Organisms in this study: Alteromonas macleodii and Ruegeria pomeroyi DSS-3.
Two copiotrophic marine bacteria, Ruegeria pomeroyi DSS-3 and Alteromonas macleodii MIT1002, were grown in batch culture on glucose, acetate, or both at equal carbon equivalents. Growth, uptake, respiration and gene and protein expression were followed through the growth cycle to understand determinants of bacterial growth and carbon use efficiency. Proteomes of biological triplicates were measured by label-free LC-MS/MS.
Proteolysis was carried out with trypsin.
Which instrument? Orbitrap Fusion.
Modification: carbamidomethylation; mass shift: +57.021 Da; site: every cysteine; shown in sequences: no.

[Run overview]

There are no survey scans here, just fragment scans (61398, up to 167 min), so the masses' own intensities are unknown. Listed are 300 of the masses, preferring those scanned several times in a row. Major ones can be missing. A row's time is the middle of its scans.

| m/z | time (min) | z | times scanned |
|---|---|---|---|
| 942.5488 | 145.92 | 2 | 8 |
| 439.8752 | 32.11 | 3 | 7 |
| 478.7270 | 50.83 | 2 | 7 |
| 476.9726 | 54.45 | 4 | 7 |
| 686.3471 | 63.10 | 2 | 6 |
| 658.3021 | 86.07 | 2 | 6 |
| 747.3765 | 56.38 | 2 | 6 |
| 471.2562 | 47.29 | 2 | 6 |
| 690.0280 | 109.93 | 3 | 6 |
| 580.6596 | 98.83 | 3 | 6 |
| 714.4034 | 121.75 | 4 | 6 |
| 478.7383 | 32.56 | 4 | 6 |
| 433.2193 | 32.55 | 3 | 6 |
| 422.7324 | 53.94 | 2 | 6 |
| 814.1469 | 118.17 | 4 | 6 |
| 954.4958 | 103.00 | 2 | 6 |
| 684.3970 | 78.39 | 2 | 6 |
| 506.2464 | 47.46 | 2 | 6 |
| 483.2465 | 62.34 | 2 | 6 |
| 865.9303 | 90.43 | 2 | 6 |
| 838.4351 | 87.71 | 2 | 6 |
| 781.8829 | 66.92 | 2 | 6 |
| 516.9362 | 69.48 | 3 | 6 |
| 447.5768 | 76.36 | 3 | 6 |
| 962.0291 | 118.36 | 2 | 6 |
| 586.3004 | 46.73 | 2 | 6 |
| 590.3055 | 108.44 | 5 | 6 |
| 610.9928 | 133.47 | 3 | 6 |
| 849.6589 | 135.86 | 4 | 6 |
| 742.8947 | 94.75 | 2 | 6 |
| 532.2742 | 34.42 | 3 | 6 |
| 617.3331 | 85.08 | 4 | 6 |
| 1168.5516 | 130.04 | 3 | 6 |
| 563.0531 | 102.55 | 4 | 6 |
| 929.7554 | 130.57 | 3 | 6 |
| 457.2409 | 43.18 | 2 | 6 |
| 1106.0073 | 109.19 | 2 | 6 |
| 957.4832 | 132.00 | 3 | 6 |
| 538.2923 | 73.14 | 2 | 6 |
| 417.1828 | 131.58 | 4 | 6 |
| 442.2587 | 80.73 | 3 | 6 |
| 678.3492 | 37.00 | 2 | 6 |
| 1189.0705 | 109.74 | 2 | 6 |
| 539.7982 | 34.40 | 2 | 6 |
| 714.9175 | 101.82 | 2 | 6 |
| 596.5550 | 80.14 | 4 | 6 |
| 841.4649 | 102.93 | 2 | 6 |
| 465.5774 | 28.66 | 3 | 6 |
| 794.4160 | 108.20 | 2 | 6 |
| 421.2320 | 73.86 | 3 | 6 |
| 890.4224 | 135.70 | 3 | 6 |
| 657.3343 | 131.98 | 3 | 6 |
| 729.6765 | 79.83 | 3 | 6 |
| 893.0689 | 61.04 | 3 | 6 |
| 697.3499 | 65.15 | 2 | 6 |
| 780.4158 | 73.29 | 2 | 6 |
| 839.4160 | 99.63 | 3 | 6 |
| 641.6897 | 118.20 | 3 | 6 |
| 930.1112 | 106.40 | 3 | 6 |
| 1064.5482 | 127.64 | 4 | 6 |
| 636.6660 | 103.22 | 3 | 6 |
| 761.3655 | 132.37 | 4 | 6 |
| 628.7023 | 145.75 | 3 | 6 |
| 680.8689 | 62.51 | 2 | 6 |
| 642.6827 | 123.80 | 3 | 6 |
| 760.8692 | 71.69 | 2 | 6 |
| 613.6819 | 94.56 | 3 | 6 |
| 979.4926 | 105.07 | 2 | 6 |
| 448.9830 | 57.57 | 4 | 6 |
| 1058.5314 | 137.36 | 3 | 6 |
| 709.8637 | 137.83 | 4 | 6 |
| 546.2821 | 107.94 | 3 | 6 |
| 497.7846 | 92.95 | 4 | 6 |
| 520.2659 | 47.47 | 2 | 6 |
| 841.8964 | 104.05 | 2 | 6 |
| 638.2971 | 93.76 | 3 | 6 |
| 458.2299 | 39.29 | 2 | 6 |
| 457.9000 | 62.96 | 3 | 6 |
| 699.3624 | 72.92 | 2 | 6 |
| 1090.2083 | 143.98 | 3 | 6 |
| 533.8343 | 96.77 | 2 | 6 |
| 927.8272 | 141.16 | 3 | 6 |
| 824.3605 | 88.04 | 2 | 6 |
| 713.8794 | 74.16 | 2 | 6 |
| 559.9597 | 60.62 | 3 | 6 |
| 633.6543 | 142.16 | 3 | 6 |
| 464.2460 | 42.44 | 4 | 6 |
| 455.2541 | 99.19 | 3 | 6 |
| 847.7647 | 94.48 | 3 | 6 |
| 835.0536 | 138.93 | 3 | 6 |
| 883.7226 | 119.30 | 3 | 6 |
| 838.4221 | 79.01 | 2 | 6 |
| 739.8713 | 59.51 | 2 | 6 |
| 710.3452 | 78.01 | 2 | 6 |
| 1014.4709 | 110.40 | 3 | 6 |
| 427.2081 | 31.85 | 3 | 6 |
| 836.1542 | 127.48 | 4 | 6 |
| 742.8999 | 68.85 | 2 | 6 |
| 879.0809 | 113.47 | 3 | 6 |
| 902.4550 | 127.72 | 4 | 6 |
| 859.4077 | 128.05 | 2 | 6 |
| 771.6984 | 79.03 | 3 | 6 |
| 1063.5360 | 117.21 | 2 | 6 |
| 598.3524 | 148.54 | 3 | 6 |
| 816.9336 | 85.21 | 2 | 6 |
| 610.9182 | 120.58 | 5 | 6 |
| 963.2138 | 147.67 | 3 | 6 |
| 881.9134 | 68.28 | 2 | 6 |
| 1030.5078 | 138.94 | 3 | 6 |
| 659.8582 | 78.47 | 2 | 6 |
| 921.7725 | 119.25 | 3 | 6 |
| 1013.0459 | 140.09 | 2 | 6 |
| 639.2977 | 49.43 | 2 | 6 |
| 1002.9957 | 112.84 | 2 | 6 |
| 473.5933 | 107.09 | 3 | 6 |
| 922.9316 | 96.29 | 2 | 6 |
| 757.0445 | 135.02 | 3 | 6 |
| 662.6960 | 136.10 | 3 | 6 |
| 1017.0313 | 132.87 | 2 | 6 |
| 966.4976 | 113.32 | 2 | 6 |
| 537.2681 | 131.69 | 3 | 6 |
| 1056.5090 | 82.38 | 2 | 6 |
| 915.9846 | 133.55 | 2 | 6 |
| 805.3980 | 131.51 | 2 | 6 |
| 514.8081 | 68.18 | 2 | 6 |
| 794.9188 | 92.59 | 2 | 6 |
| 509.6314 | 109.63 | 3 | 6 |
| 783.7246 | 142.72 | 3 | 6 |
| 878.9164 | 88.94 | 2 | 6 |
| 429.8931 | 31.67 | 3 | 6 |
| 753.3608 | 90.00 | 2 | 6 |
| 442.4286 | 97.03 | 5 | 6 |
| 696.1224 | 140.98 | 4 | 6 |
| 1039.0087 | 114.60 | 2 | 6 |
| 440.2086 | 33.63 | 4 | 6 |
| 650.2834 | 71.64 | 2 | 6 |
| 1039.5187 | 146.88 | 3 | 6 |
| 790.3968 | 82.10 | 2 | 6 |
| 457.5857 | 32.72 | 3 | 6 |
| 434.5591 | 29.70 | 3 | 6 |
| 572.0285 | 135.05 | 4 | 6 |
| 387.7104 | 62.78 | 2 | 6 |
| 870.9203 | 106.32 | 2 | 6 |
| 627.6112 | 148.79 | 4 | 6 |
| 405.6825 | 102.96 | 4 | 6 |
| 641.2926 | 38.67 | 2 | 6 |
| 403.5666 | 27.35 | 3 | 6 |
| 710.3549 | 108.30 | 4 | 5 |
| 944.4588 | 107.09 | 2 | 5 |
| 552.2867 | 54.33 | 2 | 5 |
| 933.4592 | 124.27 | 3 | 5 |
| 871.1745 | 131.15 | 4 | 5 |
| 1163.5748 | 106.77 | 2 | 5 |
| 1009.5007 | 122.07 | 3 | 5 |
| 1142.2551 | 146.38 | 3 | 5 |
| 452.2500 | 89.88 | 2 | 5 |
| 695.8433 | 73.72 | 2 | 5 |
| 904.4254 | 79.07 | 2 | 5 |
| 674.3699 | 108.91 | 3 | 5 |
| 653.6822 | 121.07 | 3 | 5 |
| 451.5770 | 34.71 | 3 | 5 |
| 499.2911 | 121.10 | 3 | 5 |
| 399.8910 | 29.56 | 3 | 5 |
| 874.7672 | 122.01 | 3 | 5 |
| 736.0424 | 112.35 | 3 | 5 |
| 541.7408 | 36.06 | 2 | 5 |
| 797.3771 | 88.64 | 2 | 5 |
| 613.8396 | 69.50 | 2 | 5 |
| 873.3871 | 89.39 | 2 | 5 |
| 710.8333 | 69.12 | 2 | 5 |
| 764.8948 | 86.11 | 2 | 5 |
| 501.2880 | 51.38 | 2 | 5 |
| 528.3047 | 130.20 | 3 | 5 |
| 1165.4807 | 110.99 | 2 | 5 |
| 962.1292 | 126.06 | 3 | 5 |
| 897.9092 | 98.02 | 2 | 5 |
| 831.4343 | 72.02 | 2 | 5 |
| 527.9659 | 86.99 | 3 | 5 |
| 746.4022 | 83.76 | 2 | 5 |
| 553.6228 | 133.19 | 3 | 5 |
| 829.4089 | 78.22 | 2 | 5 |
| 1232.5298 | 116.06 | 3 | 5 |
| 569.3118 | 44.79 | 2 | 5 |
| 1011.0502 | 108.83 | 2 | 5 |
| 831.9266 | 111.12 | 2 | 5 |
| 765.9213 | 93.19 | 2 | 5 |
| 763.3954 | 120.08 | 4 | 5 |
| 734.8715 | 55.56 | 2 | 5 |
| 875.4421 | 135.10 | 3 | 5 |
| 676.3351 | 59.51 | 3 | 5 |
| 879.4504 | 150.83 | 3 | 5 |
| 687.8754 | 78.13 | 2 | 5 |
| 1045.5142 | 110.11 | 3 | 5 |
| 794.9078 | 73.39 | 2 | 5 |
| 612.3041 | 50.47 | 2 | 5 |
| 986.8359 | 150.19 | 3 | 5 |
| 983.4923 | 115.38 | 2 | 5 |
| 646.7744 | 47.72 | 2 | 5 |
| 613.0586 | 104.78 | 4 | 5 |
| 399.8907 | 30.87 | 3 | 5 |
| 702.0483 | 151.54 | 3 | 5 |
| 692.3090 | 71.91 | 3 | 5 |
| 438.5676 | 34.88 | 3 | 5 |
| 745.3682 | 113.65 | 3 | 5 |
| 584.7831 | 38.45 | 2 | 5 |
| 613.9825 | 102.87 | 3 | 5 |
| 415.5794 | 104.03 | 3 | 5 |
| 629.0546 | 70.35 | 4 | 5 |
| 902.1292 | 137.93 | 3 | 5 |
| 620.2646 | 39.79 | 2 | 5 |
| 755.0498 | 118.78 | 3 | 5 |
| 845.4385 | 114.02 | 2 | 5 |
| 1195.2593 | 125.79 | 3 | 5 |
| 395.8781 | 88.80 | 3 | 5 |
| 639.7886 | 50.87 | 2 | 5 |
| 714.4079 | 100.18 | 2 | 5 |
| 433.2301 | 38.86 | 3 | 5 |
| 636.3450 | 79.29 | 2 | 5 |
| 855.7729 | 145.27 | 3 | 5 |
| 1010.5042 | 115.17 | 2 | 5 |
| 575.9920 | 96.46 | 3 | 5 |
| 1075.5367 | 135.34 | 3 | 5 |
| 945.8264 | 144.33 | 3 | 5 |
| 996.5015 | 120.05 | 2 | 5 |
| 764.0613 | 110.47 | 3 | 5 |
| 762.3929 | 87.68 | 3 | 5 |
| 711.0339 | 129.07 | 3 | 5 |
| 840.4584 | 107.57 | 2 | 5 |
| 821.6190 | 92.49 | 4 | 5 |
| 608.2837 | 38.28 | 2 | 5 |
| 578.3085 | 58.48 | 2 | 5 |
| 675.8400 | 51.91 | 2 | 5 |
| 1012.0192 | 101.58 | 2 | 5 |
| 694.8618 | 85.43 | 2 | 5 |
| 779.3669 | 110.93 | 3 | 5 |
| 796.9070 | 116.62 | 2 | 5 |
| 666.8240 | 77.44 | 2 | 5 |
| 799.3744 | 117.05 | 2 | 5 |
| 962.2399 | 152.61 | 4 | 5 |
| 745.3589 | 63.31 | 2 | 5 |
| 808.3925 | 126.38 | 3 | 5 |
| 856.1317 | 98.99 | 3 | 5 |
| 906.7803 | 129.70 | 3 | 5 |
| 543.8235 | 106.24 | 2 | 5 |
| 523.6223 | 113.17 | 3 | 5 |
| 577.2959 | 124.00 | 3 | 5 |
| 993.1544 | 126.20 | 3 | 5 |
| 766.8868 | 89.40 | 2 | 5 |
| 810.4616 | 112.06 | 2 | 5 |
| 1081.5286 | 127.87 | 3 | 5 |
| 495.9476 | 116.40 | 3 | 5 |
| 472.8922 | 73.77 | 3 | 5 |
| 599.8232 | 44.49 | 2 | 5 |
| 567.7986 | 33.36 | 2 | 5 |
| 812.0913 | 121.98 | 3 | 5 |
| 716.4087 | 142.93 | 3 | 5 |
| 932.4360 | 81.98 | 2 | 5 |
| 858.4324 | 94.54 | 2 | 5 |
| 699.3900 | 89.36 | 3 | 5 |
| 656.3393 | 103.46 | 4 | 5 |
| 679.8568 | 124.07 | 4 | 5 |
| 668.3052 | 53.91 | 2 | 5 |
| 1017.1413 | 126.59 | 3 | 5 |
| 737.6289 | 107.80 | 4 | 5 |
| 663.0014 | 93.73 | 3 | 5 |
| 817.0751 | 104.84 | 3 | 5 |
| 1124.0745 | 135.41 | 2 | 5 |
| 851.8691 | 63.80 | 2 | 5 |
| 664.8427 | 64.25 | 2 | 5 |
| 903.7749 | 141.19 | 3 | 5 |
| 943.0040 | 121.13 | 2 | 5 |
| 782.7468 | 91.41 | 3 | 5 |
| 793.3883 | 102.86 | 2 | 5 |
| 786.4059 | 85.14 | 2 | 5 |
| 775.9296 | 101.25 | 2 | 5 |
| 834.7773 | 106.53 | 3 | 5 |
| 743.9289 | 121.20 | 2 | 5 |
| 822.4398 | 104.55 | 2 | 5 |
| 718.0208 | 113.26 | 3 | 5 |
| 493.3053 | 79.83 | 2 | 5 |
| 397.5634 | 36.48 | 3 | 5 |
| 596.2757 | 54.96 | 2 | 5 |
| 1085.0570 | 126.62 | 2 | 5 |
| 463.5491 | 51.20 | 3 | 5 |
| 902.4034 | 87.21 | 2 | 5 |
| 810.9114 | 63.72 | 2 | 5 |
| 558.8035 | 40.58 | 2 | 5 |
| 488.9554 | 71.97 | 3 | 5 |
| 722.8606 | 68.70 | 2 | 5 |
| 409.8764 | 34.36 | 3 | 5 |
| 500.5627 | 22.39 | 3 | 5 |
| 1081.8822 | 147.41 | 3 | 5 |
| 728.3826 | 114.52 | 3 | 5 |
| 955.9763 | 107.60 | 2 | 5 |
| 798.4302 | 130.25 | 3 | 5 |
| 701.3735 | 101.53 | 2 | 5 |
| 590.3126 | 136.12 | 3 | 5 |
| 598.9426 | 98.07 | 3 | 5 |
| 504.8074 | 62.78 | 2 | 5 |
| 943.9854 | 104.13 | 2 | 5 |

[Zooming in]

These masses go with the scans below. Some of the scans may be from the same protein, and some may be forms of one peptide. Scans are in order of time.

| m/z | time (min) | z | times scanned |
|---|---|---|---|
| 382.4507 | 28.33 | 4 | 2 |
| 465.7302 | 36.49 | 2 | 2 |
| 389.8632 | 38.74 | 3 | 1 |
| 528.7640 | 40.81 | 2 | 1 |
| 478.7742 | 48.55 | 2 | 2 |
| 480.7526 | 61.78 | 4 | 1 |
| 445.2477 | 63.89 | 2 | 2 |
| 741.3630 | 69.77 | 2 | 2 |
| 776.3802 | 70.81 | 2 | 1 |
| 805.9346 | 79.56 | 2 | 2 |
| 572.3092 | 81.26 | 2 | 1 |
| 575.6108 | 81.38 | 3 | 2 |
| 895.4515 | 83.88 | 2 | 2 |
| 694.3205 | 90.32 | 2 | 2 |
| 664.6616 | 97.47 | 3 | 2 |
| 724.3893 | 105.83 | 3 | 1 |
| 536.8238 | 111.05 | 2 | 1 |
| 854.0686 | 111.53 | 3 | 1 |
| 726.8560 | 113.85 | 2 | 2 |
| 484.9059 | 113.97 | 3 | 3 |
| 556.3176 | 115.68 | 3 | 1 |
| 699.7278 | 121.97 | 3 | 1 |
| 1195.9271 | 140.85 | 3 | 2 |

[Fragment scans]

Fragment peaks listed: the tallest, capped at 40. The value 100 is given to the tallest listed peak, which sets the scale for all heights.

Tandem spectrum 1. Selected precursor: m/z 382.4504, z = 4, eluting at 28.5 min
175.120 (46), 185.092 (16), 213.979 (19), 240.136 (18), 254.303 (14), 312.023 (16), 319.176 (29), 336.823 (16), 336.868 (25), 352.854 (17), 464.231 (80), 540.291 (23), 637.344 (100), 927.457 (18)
Assigned peaks: none made
Likeliest peptide: unknown

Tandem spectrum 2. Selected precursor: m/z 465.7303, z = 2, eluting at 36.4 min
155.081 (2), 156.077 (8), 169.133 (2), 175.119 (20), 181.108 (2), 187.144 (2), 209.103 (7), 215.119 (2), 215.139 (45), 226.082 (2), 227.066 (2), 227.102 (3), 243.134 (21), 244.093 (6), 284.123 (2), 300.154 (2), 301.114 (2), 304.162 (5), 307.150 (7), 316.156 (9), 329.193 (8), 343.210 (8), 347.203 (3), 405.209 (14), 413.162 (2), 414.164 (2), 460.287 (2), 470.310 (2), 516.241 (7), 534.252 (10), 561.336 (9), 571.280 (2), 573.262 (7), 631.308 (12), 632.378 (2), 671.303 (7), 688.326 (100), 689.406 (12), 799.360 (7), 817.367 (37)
Assigned peaks: y1 = 175.119, y2 = 304.162, y3 = 405.209, y4 = 534.252, y5 = 631.308, y5++ = 316.156, y6 = 688.326, y7 = 817.367, b2 = 243.134, b3 = 300.154, y4-H2O = 516.241, y5-H2O++ = 307.150, y6-NH3 = 671.303, y7-H2O = 799.360, a2 = 215.139, internal GP = 155.081, internal PE = 227.102, internal EGP = 284.123
Likeliest peptide: IEGPETER - 99%

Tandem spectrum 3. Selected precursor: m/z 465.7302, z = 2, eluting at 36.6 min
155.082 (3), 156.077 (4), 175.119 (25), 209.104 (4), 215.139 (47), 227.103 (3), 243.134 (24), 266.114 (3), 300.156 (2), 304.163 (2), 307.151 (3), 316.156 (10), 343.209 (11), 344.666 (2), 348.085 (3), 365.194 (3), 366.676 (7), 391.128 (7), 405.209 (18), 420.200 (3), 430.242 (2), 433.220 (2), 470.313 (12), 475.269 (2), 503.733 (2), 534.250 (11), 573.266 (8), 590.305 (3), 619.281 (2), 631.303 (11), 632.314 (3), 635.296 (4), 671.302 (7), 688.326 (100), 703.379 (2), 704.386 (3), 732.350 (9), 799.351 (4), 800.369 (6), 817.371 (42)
Same precursor as scan 2 and at about the same time. Recurring here: that scan's y1, y2, y3, y4, y5, y5++, y6 and y7.
Assigned peaks: y1 = 175.119, y2 = 304.163, y3 = 405.209, y4 = 534.250, y5 = 631.303, y5++ = 316.156, y6 = 688.326, y6++ = 344.666, y7 = 817.371, b2 = 243.134, b3 = 300.156, y5-H2O++ = 307.151, y6-NH3 = 671.302, y7-H2O = 799.351, a2 = 215.139, internal GP = 155.082, internal PE = 227.103
Likeliest peptide: IEGPETER - 99%

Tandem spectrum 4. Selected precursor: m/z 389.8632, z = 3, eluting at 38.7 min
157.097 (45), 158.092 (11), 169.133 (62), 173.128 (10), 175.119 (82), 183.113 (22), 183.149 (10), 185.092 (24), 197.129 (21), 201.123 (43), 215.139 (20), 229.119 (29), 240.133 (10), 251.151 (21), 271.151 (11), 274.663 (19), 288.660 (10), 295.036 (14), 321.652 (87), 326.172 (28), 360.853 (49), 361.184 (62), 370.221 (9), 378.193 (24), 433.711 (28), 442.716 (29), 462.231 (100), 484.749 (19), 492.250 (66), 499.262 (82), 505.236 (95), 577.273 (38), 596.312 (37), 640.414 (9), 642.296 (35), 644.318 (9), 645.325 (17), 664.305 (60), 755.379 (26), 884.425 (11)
Assigned peaks: y1 = 175.119, y5 = 505.236, y6 = 642.296, y6++ = 321.652, y7 = 755.379, y7++ = 378.193, y8 = 884.425, y8++ = 442.716, y9++ = 492.250, y10+++ = 360.853, b2 = 185.092, y1-NH3 = 158.092, y8-H2O++ = 433.711, a2 = 157.097, internal PV-CO = 169.133, internal PV = 197.129, internal VE-CO = 201.123, internal VE = 229.119, internal LH = 251.151, internal PVE = 326.172, y10+++ iso1 = 361.184
Likeliest peptide: SPVELHDGGTR - 99%

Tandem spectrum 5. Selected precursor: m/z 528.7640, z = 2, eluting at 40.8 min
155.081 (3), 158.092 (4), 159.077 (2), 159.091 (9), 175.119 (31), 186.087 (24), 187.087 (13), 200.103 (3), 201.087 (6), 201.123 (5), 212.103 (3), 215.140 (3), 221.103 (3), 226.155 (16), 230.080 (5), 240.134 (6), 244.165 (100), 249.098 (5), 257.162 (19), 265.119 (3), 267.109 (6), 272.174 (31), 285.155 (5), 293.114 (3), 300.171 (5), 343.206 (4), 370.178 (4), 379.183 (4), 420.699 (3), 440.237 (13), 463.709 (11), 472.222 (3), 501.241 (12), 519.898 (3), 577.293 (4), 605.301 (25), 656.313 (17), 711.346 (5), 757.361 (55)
Assigned peaks: y1 = 175.119, y4 = 440.237, y6 = 656.313, y7 = 757.361, y7++ = 379.183, y8++ = 472.222, b2 = 300.171, y1-NH3 = 158.092, y7-H2O++ = 370.178, y8-NH3++ = 463.709, a2 = 272.174, Imm-W = 159.091
Likeliest peptide: LWTSEHGAR - 99%

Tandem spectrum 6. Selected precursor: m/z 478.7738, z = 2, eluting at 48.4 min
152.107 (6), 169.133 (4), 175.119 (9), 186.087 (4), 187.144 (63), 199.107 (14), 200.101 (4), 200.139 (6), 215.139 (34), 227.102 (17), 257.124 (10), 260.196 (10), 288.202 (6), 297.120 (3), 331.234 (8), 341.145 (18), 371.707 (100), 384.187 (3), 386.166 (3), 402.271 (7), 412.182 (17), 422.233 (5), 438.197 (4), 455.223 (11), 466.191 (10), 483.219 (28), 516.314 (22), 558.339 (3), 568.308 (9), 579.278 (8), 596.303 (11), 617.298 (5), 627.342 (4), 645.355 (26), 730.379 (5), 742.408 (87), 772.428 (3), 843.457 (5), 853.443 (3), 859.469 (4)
Assigned peaks: y2 = 260.196, y3 = 331.234, y4 = 402.271, y5 = 516.314, y6 = 645.355, y7 = 742.408, y7++ = 371.707, y8 = 843.457, y8++ = 422.233, b2 = 215.139, y6-H2O = 627.342, a2 = 187.144, internal NA = 186.087, internal TP = 199.107, internal PE = 227.102, internal NAA = 257.124, internal PEN = 341.145, internal ENAA = 386.166, internal PENA = 412.182, internal PENAA = 483.219, internal PENAAL = 596.303
Likeliest peptide: ITPENAALK - 99%

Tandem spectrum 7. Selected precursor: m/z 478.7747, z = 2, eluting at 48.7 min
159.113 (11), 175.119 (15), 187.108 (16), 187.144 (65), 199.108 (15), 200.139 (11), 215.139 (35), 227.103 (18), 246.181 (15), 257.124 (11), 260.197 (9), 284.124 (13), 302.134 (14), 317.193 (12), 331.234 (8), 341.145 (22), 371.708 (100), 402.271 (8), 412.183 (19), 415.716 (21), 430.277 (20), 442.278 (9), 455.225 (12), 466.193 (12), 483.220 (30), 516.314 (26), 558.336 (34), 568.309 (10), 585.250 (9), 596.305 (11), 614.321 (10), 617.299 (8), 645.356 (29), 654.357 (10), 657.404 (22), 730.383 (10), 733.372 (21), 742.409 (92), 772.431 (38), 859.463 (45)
Same precursor as scan 6 and at about the same time. The peaks in common include that scan's b2, y2, y3, y4, y5, y6, y7 and y7++.
Assigned peaks: y2 = 260.197, y3 = 331.234, y4 = 402.271, y5 = 516.314, y6 = 645.356, y7 = 742.409, y7++ = 371.708, b2 = 215.139, a2 = 187.144, internal TP = 199.108, internal PE = 227.103, internal NAA = 257.124, internal PEN = 341.145, internal PENA = 412.183, internal PENAA = 483.220, internal PENAAL = 596.305
Likeliest peptide: ITPENAALK - 99%

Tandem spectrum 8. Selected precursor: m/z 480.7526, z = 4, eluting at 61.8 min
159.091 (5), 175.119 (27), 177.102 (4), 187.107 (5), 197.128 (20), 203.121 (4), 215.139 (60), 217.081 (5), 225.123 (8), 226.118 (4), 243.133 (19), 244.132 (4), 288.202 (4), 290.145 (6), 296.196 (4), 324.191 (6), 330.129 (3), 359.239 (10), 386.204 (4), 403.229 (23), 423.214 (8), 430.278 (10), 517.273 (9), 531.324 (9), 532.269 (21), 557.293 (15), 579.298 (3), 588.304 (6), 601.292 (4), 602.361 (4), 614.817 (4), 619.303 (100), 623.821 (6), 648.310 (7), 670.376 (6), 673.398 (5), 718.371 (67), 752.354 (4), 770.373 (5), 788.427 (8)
Assigned peaks: none made
Likeliest peptide: no confident match

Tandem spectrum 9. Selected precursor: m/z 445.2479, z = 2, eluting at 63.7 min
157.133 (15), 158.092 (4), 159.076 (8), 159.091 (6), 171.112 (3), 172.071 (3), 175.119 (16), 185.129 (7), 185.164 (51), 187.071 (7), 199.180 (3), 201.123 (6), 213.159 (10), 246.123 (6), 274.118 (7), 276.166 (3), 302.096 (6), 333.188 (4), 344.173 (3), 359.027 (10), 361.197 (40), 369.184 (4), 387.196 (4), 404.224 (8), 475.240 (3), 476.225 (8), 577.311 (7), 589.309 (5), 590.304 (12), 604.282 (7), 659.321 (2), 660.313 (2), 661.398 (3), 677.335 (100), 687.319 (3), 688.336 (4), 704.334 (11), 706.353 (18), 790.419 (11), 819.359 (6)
Assigned peaks: y1 = 175.119, y2 = 276.166, y3 = 404.224, y4 = 590.304, y5 = 677.335, y6 = 790.419, b2 = 213.159, y1-NH3 = 158.092, y3-NH3 = 387.196, y5-H2O = 659.321, y5-NH3 = 660.313, a2 = 185.164, internal IS = 201.123, internal SW-CO = 246.123, internal SW = 274.118, Imm-W = 159.091
Likeliest peptide: VISWQTR - 99%

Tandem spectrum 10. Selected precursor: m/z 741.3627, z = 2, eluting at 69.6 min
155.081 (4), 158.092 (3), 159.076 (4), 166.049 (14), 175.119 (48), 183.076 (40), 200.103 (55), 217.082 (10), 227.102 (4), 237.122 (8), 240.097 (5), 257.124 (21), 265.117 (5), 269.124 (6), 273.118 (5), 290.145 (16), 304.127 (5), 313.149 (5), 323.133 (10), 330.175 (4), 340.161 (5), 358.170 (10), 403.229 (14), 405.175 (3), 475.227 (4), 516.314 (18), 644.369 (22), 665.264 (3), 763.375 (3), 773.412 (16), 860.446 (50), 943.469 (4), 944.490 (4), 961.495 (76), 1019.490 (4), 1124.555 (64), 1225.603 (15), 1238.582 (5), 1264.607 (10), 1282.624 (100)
Assigned peaks: y1 = 175.119, y2 = 290.145, y3 = 403.229, y4 = 516.314, y5 = 644.369, y6 = 773.412, y7 = 860.446, y8 = 961.495, y9 = 1124.555, y10 = 1225.603, y11 = 1282.624, b2 = 200.103, b3 = 257.124, b4 = 358.170, y1-NH3 = 158.092, y2-NH3 = 273.118, y11-H2O = 1264.607, b2-NH3 = 183.076, b3-NH3 = 240.097, b4-H2O = 340.161, a4 = 330.175, internal GT = 159.076, internal SE = 217.082, internal TY-CO = 237.122, internal TY = 265.117
Likeliest peptide: AQGTYTSEQLLDR - 99%

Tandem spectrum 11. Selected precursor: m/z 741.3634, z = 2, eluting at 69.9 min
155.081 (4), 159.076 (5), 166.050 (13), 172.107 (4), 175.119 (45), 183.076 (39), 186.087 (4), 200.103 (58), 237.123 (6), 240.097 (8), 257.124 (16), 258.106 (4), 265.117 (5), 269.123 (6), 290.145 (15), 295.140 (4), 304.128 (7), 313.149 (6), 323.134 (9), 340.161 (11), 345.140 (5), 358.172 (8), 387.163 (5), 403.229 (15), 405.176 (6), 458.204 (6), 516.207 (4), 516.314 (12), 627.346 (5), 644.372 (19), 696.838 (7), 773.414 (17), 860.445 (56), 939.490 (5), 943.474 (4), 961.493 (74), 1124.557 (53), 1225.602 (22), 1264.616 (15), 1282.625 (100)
The same precursor as scan 10 and at about the same time. Recurring here: that scan's y4, y5, y6, y7, y8, y9, y10 and y11.
Assigned peaks: y1 = 175.119, y2 = 290.145, y3 = 403.229, y4 = 516.314, y5 = 644.372, y6 = 773.414, y7 = 860.445, y8 = 961.493, y9 = 1124.557, y10 = 1225.602, y11 = 1282.625, b2 = 200.103, b3 = 257.124, b4 = 358.172, y5-NH3 = 627.346, y8-H2O = 943.474, y11-H2O = 1264.616, y12-H2O++ = 696.838, b2-NH3 = 183.076, b3-NH3 = 240.097, b4-H2O = 340.161, a2 = 172.107, internal GT = 159.076, internal QG = 186.087, internal TY-CO = 237.123, internal EQ = 258.106, internal TY = 265.117, internal SEQ = 345.140
Likeliest peptide: AQGTYTSEQLLDR - 99%

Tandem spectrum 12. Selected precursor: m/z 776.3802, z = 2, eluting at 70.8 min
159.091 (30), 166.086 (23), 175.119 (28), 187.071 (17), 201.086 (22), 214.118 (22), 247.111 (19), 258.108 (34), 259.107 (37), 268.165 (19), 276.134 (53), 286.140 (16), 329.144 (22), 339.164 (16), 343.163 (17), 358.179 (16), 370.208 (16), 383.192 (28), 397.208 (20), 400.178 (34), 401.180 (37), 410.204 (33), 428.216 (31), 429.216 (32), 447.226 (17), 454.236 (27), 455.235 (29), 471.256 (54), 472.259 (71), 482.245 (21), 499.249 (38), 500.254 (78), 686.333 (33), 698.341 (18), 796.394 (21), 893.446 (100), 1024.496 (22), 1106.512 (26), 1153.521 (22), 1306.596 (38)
Assigned peaks: y1 = 175.119, y7 = 796.394, y8 = 893.446, y8++ = 447.226, y10 = 1153.521
Likeliest peptide: LEGVEMPPPTNPDR - 80%

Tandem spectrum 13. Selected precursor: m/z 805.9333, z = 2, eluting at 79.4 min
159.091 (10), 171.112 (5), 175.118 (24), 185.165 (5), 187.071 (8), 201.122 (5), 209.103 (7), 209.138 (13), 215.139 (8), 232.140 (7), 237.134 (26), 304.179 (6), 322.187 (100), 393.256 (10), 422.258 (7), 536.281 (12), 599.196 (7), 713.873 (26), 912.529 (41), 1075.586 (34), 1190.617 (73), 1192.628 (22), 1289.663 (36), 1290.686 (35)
Assigned peaks: y1 = 175.118, y2 = 232.140, y10 = 912.529, y11 = 1075.586, y12 = 1190.617, y14++ = 713.873, b3 = 322.187, b5 = 536.281, b3-H2O = 304.179, internal AV = 171.112, internal VT = 201.122, internal AH = 209.103, internal HV-CO = 209.138, internal HV = 237.134
Likeliest peptide: LAHVDYGGPVTAVVGR - 90%

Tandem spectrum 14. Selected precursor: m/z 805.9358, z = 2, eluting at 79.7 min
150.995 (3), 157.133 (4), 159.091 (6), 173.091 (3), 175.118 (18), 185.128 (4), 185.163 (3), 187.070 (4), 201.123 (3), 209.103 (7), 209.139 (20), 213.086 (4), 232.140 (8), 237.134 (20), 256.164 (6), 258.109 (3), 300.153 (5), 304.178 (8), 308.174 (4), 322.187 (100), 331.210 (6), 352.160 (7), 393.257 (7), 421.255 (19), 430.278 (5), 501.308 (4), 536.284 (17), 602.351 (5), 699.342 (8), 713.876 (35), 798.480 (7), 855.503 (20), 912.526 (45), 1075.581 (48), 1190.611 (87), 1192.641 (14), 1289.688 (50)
Same precursor as scan 13 and at about the same time. Shared peaks include scan 13's b3, b5, y1, y2, y10, y11, y12 and y14++.
Assigned peaks: y1 = 175.118, y2 = 232.140, y3 = 331.210, y4 = 430.278, y5 = 501.308, y6 = 602.351, y8 = 798.480, y9 = 855.503, y10 = 912.526, y11 = 1075.581, y12 = 1190.611, y13 = 1289.688, y14++ = 713.876, b2 = 185.128, b3 = 322.187, b4 = 421.255, b5 = 536.284, b6 = 699.342, b3-H2O = 304.178, a2 = 157.133, a4 = 393.257, internal TA = 173.091, internal VT = 201.123, internal AH = 209.103, internal HV-CO = 209.139, internal HV = 237.134, internal VVG = 256.164, internal HVD = 352.160
Likeliest peptide: LAHVDYGGPVTAVVGR - 99%

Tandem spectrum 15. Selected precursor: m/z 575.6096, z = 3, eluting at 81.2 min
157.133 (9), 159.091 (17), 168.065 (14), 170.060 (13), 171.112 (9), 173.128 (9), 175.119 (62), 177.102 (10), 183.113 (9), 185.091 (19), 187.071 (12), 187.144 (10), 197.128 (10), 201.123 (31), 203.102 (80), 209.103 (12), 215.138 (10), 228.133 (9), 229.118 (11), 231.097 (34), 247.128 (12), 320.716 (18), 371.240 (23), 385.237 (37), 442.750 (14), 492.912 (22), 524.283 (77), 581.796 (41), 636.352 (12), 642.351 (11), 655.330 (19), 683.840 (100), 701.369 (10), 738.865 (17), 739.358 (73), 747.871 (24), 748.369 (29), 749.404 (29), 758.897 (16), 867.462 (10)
Assigned peaks: y1 = 175.119, y3 = 371.240, y5++ = 320.716, y6++ = 385.237, y7++ = 442.750, y8++ = 524.283, y9++ = 581.796, y10++ = 655.330, y11++ = 683.840, y12++ = 747.871, b2 = 231.097, y7-NH3 = 867.462, y12-H2O++ = 738.865, y12-NH3++ = 739.358, a2 = 203.102, internal PV = 197.128, y12++ iso1 = 748.369
Likeliest peptide: TEQGFDYDELRPVR - 99%

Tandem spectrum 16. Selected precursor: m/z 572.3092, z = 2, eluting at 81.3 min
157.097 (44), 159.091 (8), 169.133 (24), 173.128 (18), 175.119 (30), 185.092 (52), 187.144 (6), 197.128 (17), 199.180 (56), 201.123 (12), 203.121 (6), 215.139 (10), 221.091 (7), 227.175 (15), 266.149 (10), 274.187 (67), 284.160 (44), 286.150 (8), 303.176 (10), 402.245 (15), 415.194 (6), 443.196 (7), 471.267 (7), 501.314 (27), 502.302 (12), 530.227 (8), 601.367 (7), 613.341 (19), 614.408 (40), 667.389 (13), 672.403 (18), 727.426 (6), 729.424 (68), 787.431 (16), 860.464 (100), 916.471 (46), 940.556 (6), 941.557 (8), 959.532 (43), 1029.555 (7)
Assigned peaks: y1 = 175.119, y2 = 303.176, y3 = 402.245, y4 = 501.314, y6 = 729.424, y7 = 860.464, y8 = 959.532, b2 = 185.092, b3 = 284.160, b5 = 530.227, y2-NH3 = 286.150, y8-H2O++ = 471.267, b3-H2O = 266.149, a2 = 157.097, internal PV-CO = 169.133, internal PV = 197.128, internal PVMD = 443.196
Likeliest peptide: SPVMDIVVQR - 90%

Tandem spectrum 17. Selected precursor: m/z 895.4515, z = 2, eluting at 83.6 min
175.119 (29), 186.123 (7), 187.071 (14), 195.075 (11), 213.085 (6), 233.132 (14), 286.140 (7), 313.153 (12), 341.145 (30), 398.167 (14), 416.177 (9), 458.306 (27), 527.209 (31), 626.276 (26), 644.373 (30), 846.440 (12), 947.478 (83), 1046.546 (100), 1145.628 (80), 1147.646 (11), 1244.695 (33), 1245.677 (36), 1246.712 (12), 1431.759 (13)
Assigned peaks: y1 = 175.119, y4 = 458.306, y6 = 644.373, y9 = 947.478, y10 = 1046.546, b5 = 416.177, b2-H2O = 213.085, b4-H2O = 341.145, b5-H2O = 398.167, b6-H2O = 527.209, b7-H2O = 626.276, internal GE = 187.071, internal GEV = 286.140
Likeliest peptide: ETGAGEVVVTSDADLVAR selected as M+1 - 99%

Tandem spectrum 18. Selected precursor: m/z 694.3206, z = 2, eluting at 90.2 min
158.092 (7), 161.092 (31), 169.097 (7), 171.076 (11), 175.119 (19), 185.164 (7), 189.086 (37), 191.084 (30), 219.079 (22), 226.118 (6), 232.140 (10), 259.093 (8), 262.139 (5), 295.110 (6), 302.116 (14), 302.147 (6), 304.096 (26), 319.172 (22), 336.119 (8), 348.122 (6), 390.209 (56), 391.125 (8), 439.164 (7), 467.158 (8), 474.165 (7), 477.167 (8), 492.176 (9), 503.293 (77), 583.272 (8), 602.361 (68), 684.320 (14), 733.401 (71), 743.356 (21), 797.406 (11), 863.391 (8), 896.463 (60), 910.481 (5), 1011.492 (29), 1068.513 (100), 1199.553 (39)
Assigned peaks: y1 = 175.119, y2 = 232.140, y3 = 319.172, y4 = 390.209, y5 = 503.293, y6 = 602.361, y7 = 733.401, y8 = 896.463, y9 = 1011.492, y10 = 1068.513, y11 = 1199.553, b2 = 189.086, b5 = 492.176, y1-NH3 = 158.092, y3-NH3 = 302.147, b2-H2O = 171.076, b3-H2O = 302.116, b5-H2O = 474.165, a2 = 161.092, internal YM = 295.110, internal MGD = 304.096, internal GDY = 336.119, internal SMGD = 391.125, internal MGDY = 467.158
Likeliest peptide: TSMGDYMVIASGR - 99%
Probably co-isolated: SMEEIITGTYDK, 2+, precursor 693.83. Ions: b2 = 219.079, y2 = 262.139, b3 = 348.122, b4 = 477.167, y5 = 583.272, y6 = 684.320, y7 = 797.406, y8 = 910.481

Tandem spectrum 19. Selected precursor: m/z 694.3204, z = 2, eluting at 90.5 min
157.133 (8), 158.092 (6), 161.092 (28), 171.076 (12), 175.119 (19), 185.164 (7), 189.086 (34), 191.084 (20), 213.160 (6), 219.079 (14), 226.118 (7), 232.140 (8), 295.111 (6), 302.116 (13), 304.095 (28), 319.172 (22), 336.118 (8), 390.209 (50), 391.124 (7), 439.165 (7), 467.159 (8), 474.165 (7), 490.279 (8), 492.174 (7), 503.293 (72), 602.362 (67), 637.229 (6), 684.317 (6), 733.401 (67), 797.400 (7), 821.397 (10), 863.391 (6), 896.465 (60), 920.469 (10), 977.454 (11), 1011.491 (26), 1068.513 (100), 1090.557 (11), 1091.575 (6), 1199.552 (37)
Same precursor as scan 18 and at about the same time. Shared peaks include that scan's y4, y5, y6, y7, y8, y9, y10 and y11.
Assigned peaks: y1 = 175.119, y2 = 232.140, y3 = 319.172, y4 = 390.209, y5 = 503.293, y6 = 602.362, y7 = 733.401, y8 = 896.465, y9 = 1011.491, y10 = 1068.513, y11 = 1199.552, b2 = 189.086, b5 = 492.174, y1-NH3 = 158.092, b2-H2O = 171.076, b3-H2O = 302.116, b5-H2O = 474.165, b6-H2O = 637.229, a2 = 161.092, internal VI-CO = 185.164, internal SM-CO = 191.084, internal VI = 213.160, internal SM = 219.079, internal YM = 295.111, internal MGD = 304.095, internal GDY = 336.118, internal SMGD = 391.124, internal MGDY = 467.159
Likeliest peptide: TSMGDYMVIASGR - 99%

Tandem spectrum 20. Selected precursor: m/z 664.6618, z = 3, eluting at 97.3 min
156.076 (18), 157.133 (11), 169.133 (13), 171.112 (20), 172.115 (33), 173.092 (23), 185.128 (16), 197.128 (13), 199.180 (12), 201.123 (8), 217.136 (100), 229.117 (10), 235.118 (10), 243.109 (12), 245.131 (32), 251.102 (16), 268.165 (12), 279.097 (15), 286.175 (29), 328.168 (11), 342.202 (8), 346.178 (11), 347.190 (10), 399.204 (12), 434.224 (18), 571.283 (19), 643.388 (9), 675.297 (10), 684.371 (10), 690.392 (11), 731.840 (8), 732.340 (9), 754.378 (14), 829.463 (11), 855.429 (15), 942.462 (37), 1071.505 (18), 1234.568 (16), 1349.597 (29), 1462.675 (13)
Assigned peaks: y3 = 347.190, y4 = 434.224, y5 = 571.283, y6 = 684.371, y8 = 855.429, y9 = 942.462, y10 = 1071.505, y11 = 1234.568, y12 = 1349.597, y12++ = 675.297, y13 = 1462.675, y13++ = 731.840, b2 = 245.131, b3 = 346.178, b6 = 643.388, b3-H2O = 328.168, b4-H2O = 399.204, a2 = 217.136, internal AI-CO = 157.133, internal TA = 173.092, internal AI = 185.128, internal ID-CO = 201.123, internal ID = 229.117, internal DY-CO = 251.102, internal LTA-H2O = 268.165, internal DY = 279.097, internal LTA = 286.175, internal IID = 342.202, y13++ iso1 = 732.340
Likeliest peptide: MLTAIIDYESGNLHSAEK - 99%

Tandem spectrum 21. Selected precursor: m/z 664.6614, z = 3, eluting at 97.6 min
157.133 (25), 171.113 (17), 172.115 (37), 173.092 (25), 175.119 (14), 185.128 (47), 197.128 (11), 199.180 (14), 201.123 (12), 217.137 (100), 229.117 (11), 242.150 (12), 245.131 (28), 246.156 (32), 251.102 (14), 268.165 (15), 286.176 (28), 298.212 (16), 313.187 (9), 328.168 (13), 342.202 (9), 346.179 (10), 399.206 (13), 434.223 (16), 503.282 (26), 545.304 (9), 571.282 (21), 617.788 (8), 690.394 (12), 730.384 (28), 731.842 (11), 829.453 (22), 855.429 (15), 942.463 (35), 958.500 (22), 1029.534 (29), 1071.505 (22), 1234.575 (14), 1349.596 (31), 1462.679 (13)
Same precursor as scan 20 and at about the same time. Shared peaks include scan 20's y5, y8, y9, y10, y11, y12, y13 and y13++.
Assigned peaks: y4 = 434.223, y5 = 571.282, y8 = 855.429, y9 = 942.463, y10 = 1071.505, y11 = 1234.575, y11++ = 617.788, y12 = 1349.596, y13 = 1462.679, y13++ = 731.842, b2 = 245.131, b3 = 346.179, b3-H2O = 328.168, b4-H2O = 399.206, a2 = 217.137, internal AI-CO = 157.133, internal TA = 173.092, internal AI = 185.128, internal ID-CO = 201.123, internal ID = 229.117, internal LTA-H2O = 268.165, internal LTA = 286.176, internal AII = 298.212, internal IID = 342.202
Likeliest peptide: MLTAIIDYESGNLHSAEK - 99%

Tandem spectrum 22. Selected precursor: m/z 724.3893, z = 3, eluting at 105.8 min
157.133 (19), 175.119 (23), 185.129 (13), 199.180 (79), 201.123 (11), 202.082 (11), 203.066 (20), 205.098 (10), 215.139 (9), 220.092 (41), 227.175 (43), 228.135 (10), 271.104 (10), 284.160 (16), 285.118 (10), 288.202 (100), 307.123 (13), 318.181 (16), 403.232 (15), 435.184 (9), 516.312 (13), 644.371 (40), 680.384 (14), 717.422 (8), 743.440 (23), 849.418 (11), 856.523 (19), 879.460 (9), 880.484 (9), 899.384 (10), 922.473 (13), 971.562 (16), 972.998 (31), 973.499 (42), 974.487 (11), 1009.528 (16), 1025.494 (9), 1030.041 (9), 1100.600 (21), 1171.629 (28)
Assigned peaks: y1 = 175.119, y2 = 288.202, y3 = 403.232, y4 = 516.312, y5 = 644.371, y6 = 743.440, y7 = 856.523, y8 = 971.562, y9 = 1100.600, y10 = 1171.629, y16++ = 922.473, y17++ = 972.998, b2 = 227.175, a2 = 199.180, internal SL = 201.123, internal LT = 215.139, internal LN = 228.135, y17++ iso1 = 973.499
Likeliest peptide: ILTSLNDDKAEDLVQIDLR - 99%

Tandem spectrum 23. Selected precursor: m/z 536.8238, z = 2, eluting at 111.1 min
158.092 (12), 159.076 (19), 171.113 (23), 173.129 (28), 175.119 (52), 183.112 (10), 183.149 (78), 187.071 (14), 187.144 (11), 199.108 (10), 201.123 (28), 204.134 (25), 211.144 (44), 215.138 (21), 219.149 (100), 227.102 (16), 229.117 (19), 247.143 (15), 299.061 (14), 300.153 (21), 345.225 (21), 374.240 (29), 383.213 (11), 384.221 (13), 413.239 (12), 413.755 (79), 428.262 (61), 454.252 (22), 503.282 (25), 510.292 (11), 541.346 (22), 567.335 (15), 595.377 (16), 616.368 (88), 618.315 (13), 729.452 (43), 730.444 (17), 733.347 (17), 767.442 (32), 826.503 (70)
Assigned peaks: y2 = 204.134, y4 = 374.240, y5 = 503.282, y6 = 616.368, y7 = 729.452, y8 = 826.503, y8++ = 413.755, b2 = 247.143, a2 = 219.149, internal EG-CO = 159.076, internal GL = 171.113, internal PL-CO = 183.149, internal EG = 187.071, internal PL = 211.144, internal LEG = 300.153, internal LLEG = 413.239, internal PLLEG = 510.292
Likeliest peptide: FVPLLEGLGK - 99%

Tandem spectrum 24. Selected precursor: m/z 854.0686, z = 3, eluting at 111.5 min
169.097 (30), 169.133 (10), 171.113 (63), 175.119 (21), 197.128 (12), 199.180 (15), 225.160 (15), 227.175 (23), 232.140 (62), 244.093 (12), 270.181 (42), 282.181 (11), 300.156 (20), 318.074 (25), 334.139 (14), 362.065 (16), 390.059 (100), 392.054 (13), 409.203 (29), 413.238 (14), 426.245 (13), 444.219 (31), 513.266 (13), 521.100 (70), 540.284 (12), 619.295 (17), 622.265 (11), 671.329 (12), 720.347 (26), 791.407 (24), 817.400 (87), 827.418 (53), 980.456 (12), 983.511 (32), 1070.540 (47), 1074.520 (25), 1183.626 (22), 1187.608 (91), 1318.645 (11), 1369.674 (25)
Assigned peaks: none made
Likeliest peptide: unknown

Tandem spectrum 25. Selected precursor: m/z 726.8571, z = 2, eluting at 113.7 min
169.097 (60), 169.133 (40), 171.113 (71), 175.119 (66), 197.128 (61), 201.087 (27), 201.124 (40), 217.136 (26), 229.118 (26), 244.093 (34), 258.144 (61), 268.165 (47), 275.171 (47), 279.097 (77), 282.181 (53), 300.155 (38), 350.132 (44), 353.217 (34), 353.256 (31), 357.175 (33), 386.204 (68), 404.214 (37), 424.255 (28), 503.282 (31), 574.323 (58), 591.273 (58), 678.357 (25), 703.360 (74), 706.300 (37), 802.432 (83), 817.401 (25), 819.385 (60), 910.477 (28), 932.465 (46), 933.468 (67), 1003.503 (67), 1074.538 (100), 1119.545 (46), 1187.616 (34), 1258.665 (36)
Assigned peaks: y2 = 275.171, y3 = 404.214, y4 = 503.282, y5 = 574.323, y6 = 703.360, y7 = 802.432, y8 = 933.468, y10 = 1119.545, b2 = 171.113, y2-NH3 = 258.144, y3-H2O = 386.204, internal VEA = 300.155, internal YDA = 350.132, internal VEQ = 357.175
Likeliest peptide: GLYDAMVEAVEQK - 99%

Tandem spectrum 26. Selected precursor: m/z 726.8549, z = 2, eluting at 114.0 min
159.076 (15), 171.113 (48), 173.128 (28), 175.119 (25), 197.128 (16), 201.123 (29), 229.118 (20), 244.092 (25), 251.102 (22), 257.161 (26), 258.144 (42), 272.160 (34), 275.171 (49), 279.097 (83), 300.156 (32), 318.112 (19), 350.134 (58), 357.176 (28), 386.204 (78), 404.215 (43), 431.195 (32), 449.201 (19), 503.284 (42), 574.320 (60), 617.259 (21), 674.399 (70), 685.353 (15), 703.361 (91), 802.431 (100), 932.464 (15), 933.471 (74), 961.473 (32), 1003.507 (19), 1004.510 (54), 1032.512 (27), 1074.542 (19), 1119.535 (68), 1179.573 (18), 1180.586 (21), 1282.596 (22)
Same precursor as scan 25 and at about the same time. Recurring here: that scan's y2, y3, y4, y5, y6, y7, y8 and y10.
Assigned peaks: y2 = 275.171, y3 = 404.215, y4 = 503.284, y5 = 574.320, y6 = 703.361, y7 = 802.431, y8 = 933.471, y9 = 1004.510, y10 = 1119.535, y11 = 1282.596, b2 = 171.113, b4 = 449.201, y2-H2O = 257.161, y2-NH3 = 258.144, y3-H2O = 386.204, y6-H2O = 685.353, b4-H2O = 431.195, internal VE-CO = 201.123, internal VE = 229.118, internal YD-CO = 251.102, internal YD = 279.097, internal VEA = 300.156, internal DAM = 318.112, internal YDA = 350.134, internal VEQ = 357.176
Likeliest peptide: GLYDAMVEAVEQK - 99%
Probably co-isolated: TGIFAGDDPFAIAR, 2+, precursor 725.87. Ions: b2 = 159.076, y1 = 175.119, b3 = 272.160, y6 = 674.399, y9 = 961.473, y10 = 1032.512, y11 = 1179.573

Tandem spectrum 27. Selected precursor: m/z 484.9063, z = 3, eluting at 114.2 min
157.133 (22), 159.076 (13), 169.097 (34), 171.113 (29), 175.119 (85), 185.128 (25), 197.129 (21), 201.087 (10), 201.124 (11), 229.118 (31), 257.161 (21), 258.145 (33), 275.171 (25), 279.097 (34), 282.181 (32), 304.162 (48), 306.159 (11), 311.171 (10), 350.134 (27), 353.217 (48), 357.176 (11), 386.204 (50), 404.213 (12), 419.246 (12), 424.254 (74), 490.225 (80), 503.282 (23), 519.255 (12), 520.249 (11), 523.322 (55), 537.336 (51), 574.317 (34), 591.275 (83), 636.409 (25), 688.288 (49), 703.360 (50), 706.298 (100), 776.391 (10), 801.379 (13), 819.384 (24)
Same neutral mass as scan 26, at another charge and at about the same time. Shared peaks include that scan's b2, y2, y3, y4, y5 and y6.
Assigned peaks: y2 = 275.171, y3 = 404.213, y4 = 503.282, y5 = 574.317, y6 = 703.360, b2 = 171.113, y2-H2O = 257.161, y2-NH3 = 258.145, y3-H2O = 386.204
Likeliest peptide: GLYDAMVEAVEQK - 99%
Probably co-isolated: VPALAALLDTGEER, 3+, precursor 485.60. Ions: y1 = 175.119, b2 = 197.129, y2 = 304.162, y4 = 490.225, b6 = 523.322, y5 = 591.275, b7 = 636.409, y6 = 706.298, y7 = 819.384

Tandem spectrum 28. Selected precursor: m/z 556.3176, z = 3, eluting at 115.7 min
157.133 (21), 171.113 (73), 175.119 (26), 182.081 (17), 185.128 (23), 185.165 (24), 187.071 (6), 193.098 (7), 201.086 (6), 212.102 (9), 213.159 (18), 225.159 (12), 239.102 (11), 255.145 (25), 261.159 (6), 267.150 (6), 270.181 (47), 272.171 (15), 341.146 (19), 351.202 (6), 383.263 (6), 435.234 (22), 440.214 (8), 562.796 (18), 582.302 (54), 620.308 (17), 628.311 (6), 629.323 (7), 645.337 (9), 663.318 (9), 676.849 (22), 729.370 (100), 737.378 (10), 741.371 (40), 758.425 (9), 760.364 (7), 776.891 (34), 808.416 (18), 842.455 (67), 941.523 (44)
Assigned peaks: none made
Likeliest peptide: unknown
Part of the spectrum fits: AVVLFFYPR, 2+, precursor 556.32. Ions: b2 = 171.113, y1 = 175.119, b3 = 270.181, y2 = 272.171, b4 = 383.263, y3 = 435.234, y4 = 582.302, y5 = 729.370, y6 = 842.455, y7 = 941.523

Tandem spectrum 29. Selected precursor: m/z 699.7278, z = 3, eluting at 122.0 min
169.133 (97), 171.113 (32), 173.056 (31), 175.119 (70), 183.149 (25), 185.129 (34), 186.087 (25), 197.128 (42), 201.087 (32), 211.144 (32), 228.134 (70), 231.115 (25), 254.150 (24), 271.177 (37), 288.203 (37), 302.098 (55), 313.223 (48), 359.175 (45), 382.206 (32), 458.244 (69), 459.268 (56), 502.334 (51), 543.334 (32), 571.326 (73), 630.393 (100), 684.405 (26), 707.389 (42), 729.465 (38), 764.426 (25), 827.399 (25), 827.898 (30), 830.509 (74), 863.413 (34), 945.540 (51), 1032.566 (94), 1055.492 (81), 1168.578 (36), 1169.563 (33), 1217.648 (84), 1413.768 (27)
Assigned peaks: y1 = 175.119, y2 = 288.203, y4 = 502.334, y5 = 630.393, y6 = 729.465, y7 = 830.509, y8 = 945.540, y9 = 1032.566, y11 = 1217.648, y13 = 1413.768, y13++ = 707.389, b2 = 171.113, b3 = 228.134, b6 = 571.326, b7 = 684.405, y2-NH3 = 271.177, a6 = 543.334, internal PV-CO = 169.133, internal LP-CO = 183.149, internal GQ = 186.087, internal PV = 197.128, internal LP = 211.144, internal MV = 231.115, internal PVG = 254.150, internal GGIM = 359.175, internal PVGQ = 382.206
Likeliest peptide: IGGIMVLPVGQSDTVQTLIR - 99%

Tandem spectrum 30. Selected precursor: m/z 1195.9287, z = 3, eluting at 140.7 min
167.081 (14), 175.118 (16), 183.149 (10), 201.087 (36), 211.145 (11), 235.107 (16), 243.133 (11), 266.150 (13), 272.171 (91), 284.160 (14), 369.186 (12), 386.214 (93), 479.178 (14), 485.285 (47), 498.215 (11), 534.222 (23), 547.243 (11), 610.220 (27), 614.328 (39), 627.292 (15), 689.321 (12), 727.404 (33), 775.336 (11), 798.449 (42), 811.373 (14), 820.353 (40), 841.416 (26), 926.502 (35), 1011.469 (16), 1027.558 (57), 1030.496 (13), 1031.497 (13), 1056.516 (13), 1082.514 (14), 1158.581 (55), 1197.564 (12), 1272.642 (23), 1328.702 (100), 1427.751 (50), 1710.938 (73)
Assigned peaks: y1 = 175.118, y2 = 272.171, y3 = 386.214, y4 = 485.285, y5 = 614.328, y6 = 727.404, y7 = 798.449, y8 = 926.502, y9 = 1027.558, y10 = 1158.581, y12 = 1328.702, y13 = 1427.751, y16 = 1710.938, b2 = 235.107, b4 = 479.178, b5 = 610.220, b7 = 820.353, b9 = 1030.496, y3-NH3 = 369.186, internal PL-CO = 183.149, internal PL = 211.145, internal LE = 243.133, internal PSV-H2O = 266.150, internal PSV = 284.160, internal PIACGQ = 627.292, b9 iso1 = 1031.497
Likeliest peptide: AYEDMPLPIACGQTISQPSVVGLMTQALEVNPR - 99%

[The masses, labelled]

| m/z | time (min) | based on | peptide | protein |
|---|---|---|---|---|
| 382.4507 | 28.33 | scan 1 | unassigned | - |
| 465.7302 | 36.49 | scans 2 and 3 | IEGPETER | Glucose/Sorbosone dehydrogenase domain-containing protein (Q5LS30) |
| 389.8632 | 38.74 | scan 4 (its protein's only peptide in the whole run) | SPVELHDGGTR | Transcriptional regulator, RpiR family (Q5LSE2) (rests on one peptide) |
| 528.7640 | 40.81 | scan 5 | LWTSEHGAR | Glucose/Sorbosone dehydrogenase domain-containing protein (Q5LS30) |
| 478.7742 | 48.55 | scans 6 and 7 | ITPENAALK | hisH |
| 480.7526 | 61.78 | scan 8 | unassigned | - |
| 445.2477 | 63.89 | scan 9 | VISWQTR | Peptide/nickel/opine uptake family ABC transporter, permease protein (Q5LPN3) |
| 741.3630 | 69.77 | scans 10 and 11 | AQGTYTSEQLLDR | rsfS |
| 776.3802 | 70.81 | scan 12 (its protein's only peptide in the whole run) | LEGVEMPPPTNPDR (uncertain) | Acetyltransferase, GNAT family (Q5LNZ7), if the peptide is right (rests on one peptide) |
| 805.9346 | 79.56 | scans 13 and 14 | LAHVDYGGPVTAVVGR | hisH |
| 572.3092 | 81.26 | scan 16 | SPVMDIVVQR | Peptide/nickel/opine uptake family ABC transporter, permease protein (Q5LPN3) |
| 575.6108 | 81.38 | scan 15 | TEQGFDYDELRPVR | pcm |
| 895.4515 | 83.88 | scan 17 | ETGAGEVVVTSDADLVAR selected as M+1 | hisH |
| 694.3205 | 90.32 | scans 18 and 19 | TSMGDYMVIASGR | rsfS |
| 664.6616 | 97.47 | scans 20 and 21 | MLTAIIDYESGNLHSAEK | hisH |
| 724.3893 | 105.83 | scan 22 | ILTSLNDDKAEDLVQIDLR | rsfS |
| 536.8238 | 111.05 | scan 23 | FVPLLEGLGK | pcm |
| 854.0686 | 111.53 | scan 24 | unassigned | - |
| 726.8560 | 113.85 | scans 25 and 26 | GLYDAMVEAVEQK | hisH |
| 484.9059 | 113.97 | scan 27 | GLYDAMVEAVEQK | hisH |
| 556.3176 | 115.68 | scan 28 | unassigned | - |
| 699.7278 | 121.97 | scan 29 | IGGIMVLPVGQSDTVQTLIR | pcm |
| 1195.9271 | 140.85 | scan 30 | AYEDMPLPIACGQTISQPSVVGLMTQALEVNPR | pcm |

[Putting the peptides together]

- Scans 2, 3 and 5: 2 peptides of Glucose/Sorbosone dehydrogenase domain-containing protein (SPO1940, Q5LS30). These scans cover residues 232-240 and 334-341 of its 370 residues.
- Scans 6, 7, 13, 14, 17, 20, 21, 25, 26 and 27: 5 peptides of Imidazole glycerol phosphate synthase subunit HisH (hisH, Q5LU93). These scans cover residues 1-18, 26-43, 67-79, 116-124 and 168-183 of its 212 residues.
- Scans 9 and 16: 2 peptides of Peptide/nickel/opine uptake family ABC transporter, permease protein (SPO2815, Q5LPN3). These scans cover residues 95-111 of its 335 residues.
- Scans 10, 11, 18, 19 and 22: 3 peptides of Ribosomal silencing factor RsfS (rsfS, Q5LX03). These scans cover residues 11-42 and 45-57 of its 128 residues.
- Scans 15, 23, 29 and 30: 4 peptides of Protein-L-isoaspartate O-methyltransferase (pcm, Q5LQ09). These scans cover residues 47-79, 167-186 and 190-213 of its 215 residues.